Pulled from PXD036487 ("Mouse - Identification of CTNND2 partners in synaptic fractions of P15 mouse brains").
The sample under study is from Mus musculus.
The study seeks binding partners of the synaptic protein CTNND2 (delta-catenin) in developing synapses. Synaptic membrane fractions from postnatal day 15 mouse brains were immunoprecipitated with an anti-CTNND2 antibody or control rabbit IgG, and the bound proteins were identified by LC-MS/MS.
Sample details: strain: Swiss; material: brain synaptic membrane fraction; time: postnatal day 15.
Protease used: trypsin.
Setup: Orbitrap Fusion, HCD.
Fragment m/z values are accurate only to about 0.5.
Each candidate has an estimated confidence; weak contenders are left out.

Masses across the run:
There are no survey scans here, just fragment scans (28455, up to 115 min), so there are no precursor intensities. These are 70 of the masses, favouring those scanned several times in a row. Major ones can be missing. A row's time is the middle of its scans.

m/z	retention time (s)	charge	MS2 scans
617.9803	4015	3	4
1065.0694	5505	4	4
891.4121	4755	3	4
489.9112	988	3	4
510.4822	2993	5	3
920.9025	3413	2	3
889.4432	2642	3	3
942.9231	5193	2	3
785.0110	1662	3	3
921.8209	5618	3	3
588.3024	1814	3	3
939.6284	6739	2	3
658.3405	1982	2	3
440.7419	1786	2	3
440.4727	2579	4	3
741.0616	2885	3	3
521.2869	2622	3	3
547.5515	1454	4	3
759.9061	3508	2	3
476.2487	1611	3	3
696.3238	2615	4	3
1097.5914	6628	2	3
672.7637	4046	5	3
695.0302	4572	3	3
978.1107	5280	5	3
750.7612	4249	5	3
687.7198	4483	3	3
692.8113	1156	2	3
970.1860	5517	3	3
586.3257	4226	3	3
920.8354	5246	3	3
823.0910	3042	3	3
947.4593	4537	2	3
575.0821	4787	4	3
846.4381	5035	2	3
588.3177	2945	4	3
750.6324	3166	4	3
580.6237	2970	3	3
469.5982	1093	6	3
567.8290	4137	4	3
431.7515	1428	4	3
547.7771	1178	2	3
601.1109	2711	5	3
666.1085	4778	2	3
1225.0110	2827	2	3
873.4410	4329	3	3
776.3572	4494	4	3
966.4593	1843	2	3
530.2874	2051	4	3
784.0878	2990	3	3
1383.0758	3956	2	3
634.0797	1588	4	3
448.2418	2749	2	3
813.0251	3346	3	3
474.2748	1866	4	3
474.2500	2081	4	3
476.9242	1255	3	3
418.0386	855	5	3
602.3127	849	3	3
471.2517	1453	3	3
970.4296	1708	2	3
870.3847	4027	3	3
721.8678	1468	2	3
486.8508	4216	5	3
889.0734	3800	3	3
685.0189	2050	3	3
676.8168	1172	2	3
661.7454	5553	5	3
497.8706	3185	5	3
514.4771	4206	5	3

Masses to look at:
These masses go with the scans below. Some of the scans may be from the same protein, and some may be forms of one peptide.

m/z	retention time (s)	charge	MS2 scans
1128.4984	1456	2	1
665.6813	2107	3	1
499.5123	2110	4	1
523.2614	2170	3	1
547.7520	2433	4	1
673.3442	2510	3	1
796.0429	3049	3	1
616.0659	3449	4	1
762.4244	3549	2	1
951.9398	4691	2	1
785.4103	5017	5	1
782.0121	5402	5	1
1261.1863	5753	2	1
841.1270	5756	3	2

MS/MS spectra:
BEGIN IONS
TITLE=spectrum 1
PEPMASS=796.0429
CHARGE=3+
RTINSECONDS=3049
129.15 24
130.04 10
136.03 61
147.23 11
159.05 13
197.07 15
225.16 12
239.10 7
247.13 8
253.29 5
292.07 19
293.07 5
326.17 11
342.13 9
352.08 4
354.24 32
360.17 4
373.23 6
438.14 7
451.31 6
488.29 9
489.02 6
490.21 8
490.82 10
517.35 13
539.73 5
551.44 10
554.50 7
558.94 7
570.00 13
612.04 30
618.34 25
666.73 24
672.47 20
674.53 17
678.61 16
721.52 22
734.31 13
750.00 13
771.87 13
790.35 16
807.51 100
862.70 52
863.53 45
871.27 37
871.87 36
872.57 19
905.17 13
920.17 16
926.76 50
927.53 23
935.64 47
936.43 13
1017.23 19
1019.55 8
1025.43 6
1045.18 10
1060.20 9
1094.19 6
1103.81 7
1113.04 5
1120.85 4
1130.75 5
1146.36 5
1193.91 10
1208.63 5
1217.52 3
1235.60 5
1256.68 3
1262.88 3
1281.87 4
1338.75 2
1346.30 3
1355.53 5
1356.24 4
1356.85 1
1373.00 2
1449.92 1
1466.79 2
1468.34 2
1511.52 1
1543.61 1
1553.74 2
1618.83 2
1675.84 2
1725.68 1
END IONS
Peptide: [-17.0265]-QLEYQQFEDDKLSQRSSSSK 99%
Source protein: Band 4.1-like protein 3 (Epb41l3, Q9WV92)
Assigned peaks: 129.15 y1-H2O | 136.03 immonium Y | 147.23 y1 | 197.07 a2 | 225.16 b2 | 326.17 a3 or y6 2+ | 354.24 b3 | 490.21 y9 2+ | 517.35 b4 | 554.50 y10 2+ | 612.04 y11 2+ | 678.61 y17 3+ | 721.52 y18 3+ | 734.31 y13 2+ | 790.35 precursor-H2O 3+ | 807.51 y14 2+ | 862.70 y15-H2O 2+ | 871.27 y15 2+ | 920.17 b7 | 935.64 y16 2+ | 1017.23 y17 2+ | 1120.85 b19 2+ | 1146.36 b9-H2O | 1466.79 y13

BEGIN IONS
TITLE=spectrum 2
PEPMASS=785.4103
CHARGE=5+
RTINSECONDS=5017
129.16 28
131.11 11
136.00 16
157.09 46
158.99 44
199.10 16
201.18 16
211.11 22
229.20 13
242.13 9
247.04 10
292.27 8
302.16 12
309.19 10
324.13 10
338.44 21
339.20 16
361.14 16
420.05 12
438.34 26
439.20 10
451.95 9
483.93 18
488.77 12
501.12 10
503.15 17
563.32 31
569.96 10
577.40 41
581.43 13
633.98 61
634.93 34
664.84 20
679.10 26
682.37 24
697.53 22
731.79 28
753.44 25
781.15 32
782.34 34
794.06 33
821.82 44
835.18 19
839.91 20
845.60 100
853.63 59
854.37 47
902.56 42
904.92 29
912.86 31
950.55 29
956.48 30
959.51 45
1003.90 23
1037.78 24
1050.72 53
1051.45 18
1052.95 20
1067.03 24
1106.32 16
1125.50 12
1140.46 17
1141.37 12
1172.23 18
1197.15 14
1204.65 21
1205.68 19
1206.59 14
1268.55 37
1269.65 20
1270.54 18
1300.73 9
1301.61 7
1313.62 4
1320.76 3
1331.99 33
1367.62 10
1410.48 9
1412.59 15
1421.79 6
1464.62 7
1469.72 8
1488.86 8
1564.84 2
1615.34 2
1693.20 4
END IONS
Peptide: RYQDAPGVEHIPVVQIDLSVPLKVPGM[+15.9949]PMSDQYVK via the M+1 peak 55% / RYQDAPGVEHIPVVQIDLSVPLKVPGMPM[+15.9949]SDQYVK via the M+1 peak 25% / RYQDAPGVEHIPVVQIDLSVPLKVP[+15.9949]GMPMSDQYVK via the M+1 peak 10%
Source protein: AP-3 complex subunit delta-1 (Ap3d1, O54774)
Assigned peaks, taking the likeliest candidate: 129.16 a1 or y1-H2O | 136.00 immonium Y | 229.20 y2-NH3 | 292.27 a2 | 302.16 b2-H2O | 563.32 b4 | 577.40 b10 2+ | 633.98 b11 2+ | 682.37 b12 2+ | 845.60 b15 2+ | 853.63 y15 2+ | 950.55 b17-H2O 2+ or y8-NH3 | 959.51 b17 2+ | 1050.72 b19-H2O 2+ | 1172.23 b32 3+ or y21-H2O 2+ | 1268.55 y11 | 1269.65 y11 isotope | 1367.62 y12 | 1693.20 b31 2+

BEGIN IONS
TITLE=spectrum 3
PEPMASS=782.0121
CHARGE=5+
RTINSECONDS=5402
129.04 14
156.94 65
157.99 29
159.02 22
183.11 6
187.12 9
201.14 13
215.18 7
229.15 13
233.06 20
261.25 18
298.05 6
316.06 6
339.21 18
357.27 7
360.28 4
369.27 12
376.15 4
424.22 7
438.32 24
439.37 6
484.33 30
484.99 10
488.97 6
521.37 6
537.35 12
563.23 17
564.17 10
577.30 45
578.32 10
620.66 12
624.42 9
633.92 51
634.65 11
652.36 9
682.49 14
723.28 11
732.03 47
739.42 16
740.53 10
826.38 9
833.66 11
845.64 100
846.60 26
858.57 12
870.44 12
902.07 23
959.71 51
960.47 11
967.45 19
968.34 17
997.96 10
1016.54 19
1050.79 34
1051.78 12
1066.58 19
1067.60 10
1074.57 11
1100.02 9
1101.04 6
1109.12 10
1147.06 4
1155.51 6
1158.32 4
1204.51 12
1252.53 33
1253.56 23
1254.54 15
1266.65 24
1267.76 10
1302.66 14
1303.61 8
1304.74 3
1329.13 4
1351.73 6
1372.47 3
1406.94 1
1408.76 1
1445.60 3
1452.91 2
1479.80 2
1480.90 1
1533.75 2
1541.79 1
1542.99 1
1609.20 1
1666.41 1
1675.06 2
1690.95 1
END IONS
Peptide: RYQDAPGVEHIPVVQIDLSVPLKVPGMPMSDQYVK 99%
Source protein: AP-3 complex subunit delta-1 (Ap3d1, O54774)
Assigned peaks: 129.04 a1 or y1-H2O | 229.15 y2-NH3 | 484.33 y8 2+ | 537.35 y4 | 563.23 b4 | 577.30 b10 2+ | 633.92 b11 2+ | 652.36 y5 | 682.49 b12 2+ | 732.03 b13 2+ | 739.42 y6 | 845.64 b15 2+ or y15 2+ | 870.44 y7 | 902.07 b16 2+ | 959.71 b17 2+ | 967.45 y8 | 1050.79 b19-H2O 2+ or b29-H2O 3+ | 1100.02 b20-H2O 2+ or y20-H2O 2+ | 1109.12 y20 2+ or b20 2+ | 1155.51 y10 | 1252.53 y11 | 1253.56 y11 isotope | 1266.65 b11 | 1267.76 b11 isotope | 1351.73 y12 | 1479.80 y13 | 1480.90 y13 isotope

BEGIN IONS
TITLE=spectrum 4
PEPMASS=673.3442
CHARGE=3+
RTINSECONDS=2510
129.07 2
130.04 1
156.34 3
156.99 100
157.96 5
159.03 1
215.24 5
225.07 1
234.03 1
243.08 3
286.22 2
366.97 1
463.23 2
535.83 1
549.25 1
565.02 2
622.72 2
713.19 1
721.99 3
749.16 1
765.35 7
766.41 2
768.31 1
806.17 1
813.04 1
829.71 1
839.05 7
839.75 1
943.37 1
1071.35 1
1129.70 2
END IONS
Peptide: ELVFSSNIGQHDLDTKSK 99%
Source protein: Translation initiation factor IF-3, mitochondrial (Mtif3, Q9CZD5)
Assigned peaks: 215.24 a2 | 243.08 b2 | 721.99 y13 2+ | 765.35 y14 2+ | 839.05 y15 2+

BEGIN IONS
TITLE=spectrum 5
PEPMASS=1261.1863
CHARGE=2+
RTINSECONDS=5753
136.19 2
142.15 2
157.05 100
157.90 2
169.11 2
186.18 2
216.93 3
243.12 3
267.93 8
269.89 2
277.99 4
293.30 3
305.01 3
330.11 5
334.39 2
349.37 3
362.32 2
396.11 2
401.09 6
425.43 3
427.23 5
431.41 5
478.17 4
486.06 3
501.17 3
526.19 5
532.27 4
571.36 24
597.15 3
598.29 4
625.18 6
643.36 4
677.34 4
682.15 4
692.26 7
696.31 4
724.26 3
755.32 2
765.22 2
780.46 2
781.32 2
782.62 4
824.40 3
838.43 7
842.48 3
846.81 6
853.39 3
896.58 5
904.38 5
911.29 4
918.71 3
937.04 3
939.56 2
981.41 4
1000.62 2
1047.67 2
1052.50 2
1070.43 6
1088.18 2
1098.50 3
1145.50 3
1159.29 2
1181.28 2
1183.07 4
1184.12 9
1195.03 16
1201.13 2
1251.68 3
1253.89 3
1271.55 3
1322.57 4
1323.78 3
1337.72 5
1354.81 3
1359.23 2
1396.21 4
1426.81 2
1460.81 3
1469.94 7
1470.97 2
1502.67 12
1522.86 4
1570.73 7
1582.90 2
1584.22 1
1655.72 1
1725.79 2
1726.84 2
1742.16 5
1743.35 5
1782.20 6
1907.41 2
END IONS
Peptide: GVPVAEEVSALFAGELNPVAPKAQK 90%
Source protein: AP-3 complex subunit delta-1 (Ap3d1, O54774)
Assigned peaks: 157.05 b2 | 571.36 y5 | 682.15 b7 | 838.43 y8 | 939.56 b10 | 1047.67 y10-H2O | 1052.50 b11 | 1183.07 y23 2+ | 1195.03 y11 | 1251.68 y12 | 1469.94 y14 | 1470.97 y14 isotope | 1582.90 y15

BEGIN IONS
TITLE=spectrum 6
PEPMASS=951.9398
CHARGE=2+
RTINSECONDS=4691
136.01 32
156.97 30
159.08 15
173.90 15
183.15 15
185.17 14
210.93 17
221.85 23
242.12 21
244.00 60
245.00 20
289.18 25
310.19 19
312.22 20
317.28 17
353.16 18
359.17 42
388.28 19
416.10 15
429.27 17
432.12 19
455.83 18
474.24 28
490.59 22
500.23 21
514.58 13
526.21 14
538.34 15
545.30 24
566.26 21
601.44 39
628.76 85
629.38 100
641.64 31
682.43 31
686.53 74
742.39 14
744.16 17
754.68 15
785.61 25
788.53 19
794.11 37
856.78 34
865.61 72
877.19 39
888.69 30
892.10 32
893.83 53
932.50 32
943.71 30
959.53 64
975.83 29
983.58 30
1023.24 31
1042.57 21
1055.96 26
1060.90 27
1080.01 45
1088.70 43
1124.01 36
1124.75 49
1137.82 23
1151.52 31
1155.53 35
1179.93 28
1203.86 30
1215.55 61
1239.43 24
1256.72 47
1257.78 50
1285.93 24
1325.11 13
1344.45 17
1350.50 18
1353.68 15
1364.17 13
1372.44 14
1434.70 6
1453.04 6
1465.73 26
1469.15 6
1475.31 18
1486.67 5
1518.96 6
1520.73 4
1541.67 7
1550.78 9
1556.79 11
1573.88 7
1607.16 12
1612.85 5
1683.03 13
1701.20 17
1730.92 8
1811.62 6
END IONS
Peptide: [+42.0106]-MDQDDPAEALTELREK 99%
Source protein: Adenine nucleotide translocase lysine N-methyltransferase (Antkmt, Q501J2)
Assigned peaks: 173.90 b1 | 289.18 b2 | 432.12 y3 | 545.30 y4 | 628.76 y11 2+ | 686.53 y12 2+ | 744.16 b6 or y13 2+ | 865.61 y15 2+ | 888.69 y7 | 959.53 y8 | 1088.70 y9 | 1256.72 y11 | 1353.68 y12-H2O | 1486.67 y13

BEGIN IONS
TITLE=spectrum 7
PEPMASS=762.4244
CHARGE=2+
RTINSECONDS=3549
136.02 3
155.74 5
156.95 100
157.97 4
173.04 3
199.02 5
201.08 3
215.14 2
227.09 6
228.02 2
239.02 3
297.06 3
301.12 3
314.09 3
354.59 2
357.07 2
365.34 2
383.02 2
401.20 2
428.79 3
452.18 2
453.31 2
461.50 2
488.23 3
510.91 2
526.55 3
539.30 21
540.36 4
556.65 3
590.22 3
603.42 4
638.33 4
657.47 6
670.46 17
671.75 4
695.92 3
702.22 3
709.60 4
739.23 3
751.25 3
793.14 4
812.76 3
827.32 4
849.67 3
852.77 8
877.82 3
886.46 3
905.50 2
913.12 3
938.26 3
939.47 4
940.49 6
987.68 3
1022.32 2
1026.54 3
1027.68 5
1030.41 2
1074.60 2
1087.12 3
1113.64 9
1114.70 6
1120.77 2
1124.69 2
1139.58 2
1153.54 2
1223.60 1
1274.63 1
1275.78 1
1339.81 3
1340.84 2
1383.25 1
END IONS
Peptide: AIPESSSTLVPRAPV 99%
Source protein: Adenine nucleotide translocase lysine N-methyltransferase (Antkmt, Q501J2)
Assigned peaks: 156.95 a2 | 215.14 y2 | 539.30 y5 | 540.36 y5 isotope | 638.33 y6 | 670.46 y13 2+ | 886.46 b9 | 939.47 y9 | 1026.54 y10 | 1113.64 y11 | 1114.70 y11 isotope | 1339.81 y13 | 1340.84 y13 isotope

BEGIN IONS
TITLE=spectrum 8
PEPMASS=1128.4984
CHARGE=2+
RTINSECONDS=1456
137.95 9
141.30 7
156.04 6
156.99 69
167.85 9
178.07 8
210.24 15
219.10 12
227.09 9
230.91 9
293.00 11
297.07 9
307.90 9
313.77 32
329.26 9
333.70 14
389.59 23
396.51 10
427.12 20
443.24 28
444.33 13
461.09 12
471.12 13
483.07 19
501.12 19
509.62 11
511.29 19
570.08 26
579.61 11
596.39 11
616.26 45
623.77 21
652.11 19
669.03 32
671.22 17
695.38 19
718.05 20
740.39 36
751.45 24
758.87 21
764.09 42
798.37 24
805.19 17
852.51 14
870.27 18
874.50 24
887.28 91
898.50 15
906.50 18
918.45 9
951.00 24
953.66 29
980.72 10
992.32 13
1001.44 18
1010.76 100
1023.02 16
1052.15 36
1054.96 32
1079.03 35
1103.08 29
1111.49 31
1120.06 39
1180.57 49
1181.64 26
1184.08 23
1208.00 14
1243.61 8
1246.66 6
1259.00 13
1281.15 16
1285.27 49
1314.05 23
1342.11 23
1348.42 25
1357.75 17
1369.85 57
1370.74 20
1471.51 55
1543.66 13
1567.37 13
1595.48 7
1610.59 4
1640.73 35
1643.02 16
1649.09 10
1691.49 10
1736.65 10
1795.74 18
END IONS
Peptide: ETKAADPPAENSSAPEAEQGGAE 90%
Source protein: Y-box-binding protein 1 (Ybx1, P62960)
Assigned peaks: 219.10 y2 | 230.91 b2 | 443.24 y5-H2O | 461.09 y5 | 501.12 b5 | 616.26 b6 | 695.38 b7-H2O | 870.27 y9-NH3 | 887.28 y9 | 898.50 b18 2+ | 992.32 b10-H2O | 1010.76 b10 or b21-H2O 2+ | 1054.96 b22 2+ or y22-H2O 2+ | 1246.66 y13 | 1369.85 b14 | 1370.74 b14 isotope | 1543.66 y16 | 1595.48 b16 | 1640.73 y17 | 1795.74 b18

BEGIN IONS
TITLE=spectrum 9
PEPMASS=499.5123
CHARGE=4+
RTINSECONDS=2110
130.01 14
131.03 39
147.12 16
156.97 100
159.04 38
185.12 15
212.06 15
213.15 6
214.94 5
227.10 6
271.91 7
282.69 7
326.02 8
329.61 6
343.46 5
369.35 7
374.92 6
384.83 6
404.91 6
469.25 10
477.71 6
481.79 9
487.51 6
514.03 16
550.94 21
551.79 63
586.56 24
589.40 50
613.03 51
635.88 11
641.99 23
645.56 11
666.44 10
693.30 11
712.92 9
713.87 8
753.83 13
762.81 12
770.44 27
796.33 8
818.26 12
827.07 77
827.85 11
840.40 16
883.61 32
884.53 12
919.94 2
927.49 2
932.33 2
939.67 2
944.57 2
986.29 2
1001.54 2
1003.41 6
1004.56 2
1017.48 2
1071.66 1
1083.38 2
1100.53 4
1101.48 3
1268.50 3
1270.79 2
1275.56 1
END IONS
Peptide: ASALIDRPAPYFERSSSK 99%
Source protein: Band 4.1-like protein 3 (Epb41l3, Q9WV92)
Assigned peaks: 130.01 y1-NH3 | 131.03 a2 | 147.12 y1 | 159.04 b2 | 212.06 b3-H2O | 282.69 y5 2+ | 514.03 y13 3+ | 550.94 y9 2+ | 551.79 y14 3+ | 586.56 y10 2+ | 589.40 y15 3+ | 613.03 y16 3+ | 641.99 y17 3+ | 693.30 y6 | 712.92 y12 2+ | 770.44 y13 2+ | 827.07 y14 2+ | 840.40 y7 | 883.61 y15 2+ | 1003.41 y8 | 1004.56 y8 isotope | 1100.53 y9 | 1101.48 y9 isotope | 1268.50 y11

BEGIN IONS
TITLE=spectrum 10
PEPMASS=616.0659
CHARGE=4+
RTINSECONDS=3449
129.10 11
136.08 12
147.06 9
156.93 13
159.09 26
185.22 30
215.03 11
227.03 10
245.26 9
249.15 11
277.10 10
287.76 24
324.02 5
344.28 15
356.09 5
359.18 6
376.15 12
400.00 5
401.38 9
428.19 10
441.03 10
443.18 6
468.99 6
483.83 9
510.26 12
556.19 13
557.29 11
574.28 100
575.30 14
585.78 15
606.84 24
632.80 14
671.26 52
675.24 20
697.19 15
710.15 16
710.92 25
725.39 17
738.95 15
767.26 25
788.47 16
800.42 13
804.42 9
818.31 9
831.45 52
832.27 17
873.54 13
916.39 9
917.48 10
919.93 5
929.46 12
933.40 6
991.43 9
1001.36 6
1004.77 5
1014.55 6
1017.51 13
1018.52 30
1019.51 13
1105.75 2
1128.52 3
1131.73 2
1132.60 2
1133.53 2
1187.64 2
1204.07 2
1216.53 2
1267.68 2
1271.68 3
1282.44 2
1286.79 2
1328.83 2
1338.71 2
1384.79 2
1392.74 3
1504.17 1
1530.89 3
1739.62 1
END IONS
Peptide: RMAGMKESQISAEIELLPTNDK 99%
Source protein: AP-2 complex subunit mu (Ap2m1, P84091)
Assigned peaks: 129.10 a1 or y1-H2O | 147.06 y1 | 287.76 y5 2+ | 344.28 y6 2+ | 376.15 y3 | 510.26 b9 2+ | 556.19 y5-H2O | 574.28 y5 | 575.30 y5 isotope | 675.24 b6 | 710.15 b13 2+ | 725.39 y20 3+ | 767.26 b14 2+ | 800.42 y7 | 804.42 b7 | 831.45 b15 2+ | 929.46 y8 | 991.43 a9 | 1001.36 b9-H2O | 1014.55 y18-H2O 2+

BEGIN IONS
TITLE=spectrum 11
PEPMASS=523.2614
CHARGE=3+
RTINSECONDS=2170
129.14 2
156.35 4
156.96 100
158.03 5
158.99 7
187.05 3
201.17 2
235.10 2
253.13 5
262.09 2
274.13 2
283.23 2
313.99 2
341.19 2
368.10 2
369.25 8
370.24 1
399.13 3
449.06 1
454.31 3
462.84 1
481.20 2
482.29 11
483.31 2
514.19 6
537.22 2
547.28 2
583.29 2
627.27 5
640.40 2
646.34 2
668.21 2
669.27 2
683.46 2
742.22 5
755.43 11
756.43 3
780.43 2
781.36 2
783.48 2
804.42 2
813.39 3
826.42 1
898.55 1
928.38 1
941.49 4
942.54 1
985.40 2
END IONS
Peptide: RIVITGDADIDHDQ 99%
Source protein: Band 4.1-like protein 3 (Epb41l3, Q9WV92) (or a close relative)
Assigned peaks: 253.13 b2-NH3 | 262.09 y2 | 369.25 b3 | 370.24 b3 isotope | 399.13 y3 | 454.31 a4 | 482.29 b4 | 483.31 b4 isotope | 514.19 y4 | 583.29 b5 | 627.27 y5 | 640.40 b6 | 742.22 y6 | 755.43 b7 | 756.43 b7 isotope | 813.39 y7 | 826.42 b8 | 928.38 y8 | 941.49 b9 | 942.54 b9 isotope | 985.40 y9

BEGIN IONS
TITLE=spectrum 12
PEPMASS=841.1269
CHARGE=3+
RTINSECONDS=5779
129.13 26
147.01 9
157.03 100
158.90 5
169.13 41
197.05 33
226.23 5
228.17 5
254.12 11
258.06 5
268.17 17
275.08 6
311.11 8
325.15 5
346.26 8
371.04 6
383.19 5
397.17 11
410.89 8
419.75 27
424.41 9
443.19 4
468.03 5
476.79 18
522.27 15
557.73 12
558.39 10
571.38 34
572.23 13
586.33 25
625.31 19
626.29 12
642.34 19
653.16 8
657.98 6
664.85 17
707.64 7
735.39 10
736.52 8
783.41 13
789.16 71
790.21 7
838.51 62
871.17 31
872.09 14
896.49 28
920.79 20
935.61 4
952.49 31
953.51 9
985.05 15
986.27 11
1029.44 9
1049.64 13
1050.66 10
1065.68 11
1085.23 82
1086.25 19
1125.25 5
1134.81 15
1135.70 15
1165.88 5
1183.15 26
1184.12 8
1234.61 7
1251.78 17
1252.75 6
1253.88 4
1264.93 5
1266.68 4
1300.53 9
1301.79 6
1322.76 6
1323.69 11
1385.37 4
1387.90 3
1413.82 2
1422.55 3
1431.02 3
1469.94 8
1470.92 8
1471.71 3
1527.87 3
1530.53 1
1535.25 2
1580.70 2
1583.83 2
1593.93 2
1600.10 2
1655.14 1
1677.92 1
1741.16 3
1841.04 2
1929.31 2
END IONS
Same neutral mass as scan 5, at another charge and at about the same time. Shared peaks include that scan's b2, y5, y8, y12, y14 and y23 2+.
Peptide: GVPVAEEVSALFAGELNPVAPKAQK 99%
Source protein: AP-3 complex subunit delta-1 (Ap3d1, O54774)
Assigned peaks: 129.13 a2 or y1-H2O | 147.01 y1 | 157.03 b2 | 226.23 a3 | 254.12 b3 | 258.06 y2-NH3 | 275.08 y2 | 325.15 a4 | 346.26 y3 | 419.75 y8 2+ | 476.79 y9 2+ | 571.38 y5 | 572.23 y5 isotope | 625.31 y6-NH3 | 642.34 y6 | 735.39 y14 2+ | 789.16 y23 3+ | 838.51 y8 | 871.17 y17 2+ | 920.79 y18 2+ | 952.49 y9 | 953.51 y9 isotope | 985.05 y19 2+ | 1049.64 y20 2+ | 1065.68 y10 | 1085.23 y21 2+ | 1134.81 y22 2+ | 1183.15 y23 2+ | 1234.61 y12-NH3 | 1251.78 y12 | 1252.75 y12 isotope | 1322.76 y13 | 1469.94 y14 | 1470.92 y14 isotope

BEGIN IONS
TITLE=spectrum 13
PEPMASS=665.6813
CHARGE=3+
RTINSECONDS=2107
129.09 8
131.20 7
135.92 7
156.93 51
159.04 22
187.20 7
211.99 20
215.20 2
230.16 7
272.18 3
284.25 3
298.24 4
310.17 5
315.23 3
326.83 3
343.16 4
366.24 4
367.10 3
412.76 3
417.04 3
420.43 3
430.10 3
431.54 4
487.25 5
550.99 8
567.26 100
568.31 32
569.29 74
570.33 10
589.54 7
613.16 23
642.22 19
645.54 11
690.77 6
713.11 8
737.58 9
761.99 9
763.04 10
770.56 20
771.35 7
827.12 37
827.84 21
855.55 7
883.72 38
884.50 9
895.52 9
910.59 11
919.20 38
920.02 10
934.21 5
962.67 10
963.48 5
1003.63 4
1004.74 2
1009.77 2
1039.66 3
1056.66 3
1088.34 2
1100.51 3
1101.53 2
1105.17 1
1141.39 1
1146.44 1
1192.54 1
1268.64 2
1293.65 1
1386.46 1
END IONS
Same neutral mass as scan 9, in a different charge state and at about the same time. Shared peaks include scan 9's y11, y12 2+, y13 2+, y14 2+, y15 2+, y15 3+, y16 3+ and y17 3+.
Peptide: ASALIDRPAPYFERSSSK 99%
Source protein: Band 4.1-like protein 3 (Epb41l3, Q9WV92)
Assigned peaks: 129.09 y1-H2O | 131.20 a2 | 135.92 immonium Y | 159.04 b2 | 211.99 b3-H2O | 230.16 b3 | 315.23 a4 | 343.16 b4 | 412.76 b8 2+ | 550.99 y9 2+ | 569.29 b11-H2O 2+ | 589.54 y15 3+ | 613.16 y16 3+ | 642.22 y17 3+ | 713.11 y12 2+ | 770.56 y13 2+ | 827.12 y14 2+ | 883.72 y15 2+ | 895.52 b9 | 919.20 y16 2+ | 962.67 y17 2+ | 1003.63 y8 | 1004.74 y8 isotope | 1100.51 y9 | 1101.53 y9 isotope | 1268.64 y11

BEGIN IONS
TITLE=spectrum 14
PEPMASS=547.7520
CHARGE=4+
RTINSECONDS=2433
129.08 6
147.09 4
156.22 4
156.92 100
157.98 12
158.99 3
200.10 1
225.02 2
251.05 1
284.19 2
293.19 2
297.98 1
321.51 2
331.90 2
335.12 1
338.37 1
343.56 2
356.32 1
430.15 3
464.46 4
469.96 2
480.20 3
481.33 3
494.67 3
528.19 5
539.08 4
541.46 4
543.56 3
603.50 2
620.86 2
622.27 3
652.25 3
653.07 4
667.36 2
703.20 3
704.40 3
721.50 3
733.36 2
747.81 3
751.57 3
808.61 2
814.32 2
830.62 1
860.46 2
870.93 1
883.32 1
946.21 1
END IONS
Peptide: SHRGM[+15.9949]TPAEAEM[+15.9949]HFLENAK 99%
Source protein: Band 4.1-like protein 3 (Epb41l3, Q9WV92)
Assigned peaks: 129.08 y1-H2O | 147.09 y1 | 225.02 b2 | 721.50 y6

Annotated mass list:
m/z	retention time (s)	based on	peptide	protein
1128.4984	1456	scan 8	ETKAADPPAENSSAPEAEQGGAE	Ybx1
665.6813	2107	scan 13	ASALIDRPAPYFERSSSK	Epb41l3
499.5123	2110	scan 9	ASALIDRPAPYFERSSSK	Epb41l3
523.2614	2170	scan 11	RIVITGDADIDHDQ	Epb41l3 (or a close relative)
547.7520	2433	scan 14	SHRGM[+15.9949]TPAEAEM[+15.9949]HFLENAK	Epb41l3
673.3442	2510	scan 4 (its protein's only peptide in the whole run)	ELVFSSNIGQHDLDTKSK	Mtif3 (rests on one peptide)
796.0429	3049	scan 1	[-17.0265]-QLEYQQFEDDKLSQRSSSSK	Epb41l3
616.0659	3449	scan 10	RMAGMKESQISAEIELLPTNDK	Ap2m1
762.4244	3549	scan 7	AIPESSSTLVPRAPV	Antkmt
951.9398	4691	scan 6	[+42.0106]-MDQDDPAEALTELREK	Antkmt
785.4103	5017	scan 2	RYQDAPGVEHIPVVQIDLSVPLKVPGM[+15.9949]PMSDQYVK via the M+1 peak (site uncertain)	Ap3d1
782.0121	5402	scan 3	RYQDAPGVEHIPVVQIDLSVPLKVPGMPMSDQYVK	Ap3d1
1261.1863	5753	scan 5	GVPVAEEVSALFAGELNPVAPKAQK	Ap3d1
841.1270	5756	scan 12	GVPVAEEVSALFAGELNPVAPKAQK	Ap3d1

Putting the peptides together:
- Scans 1, 9, 11, 13 and 14: 4 peptides of Band 4.1-like protein 3 (Epb41l3, Q9WV92). These scans cover residues 84-103, 281-299, 427-444 and 880-893 of its 929 residues. 1 of the peptides could also come from a close relative.
- Scans 2, 3, 5 and 12: 2 peptides of AP-3 complex subunit delta-1 (Ap3d1, O54774). These scans cover residues 589-613 and 692-726 of its 1199 residues.
- Scans 6 and 7: 2 peptides of Adenine nucleotide translocase lysine N-methyltransferase (Antkmt, Q501J2). These scans cover residues 1-16 and 215-229 of its 229 residues.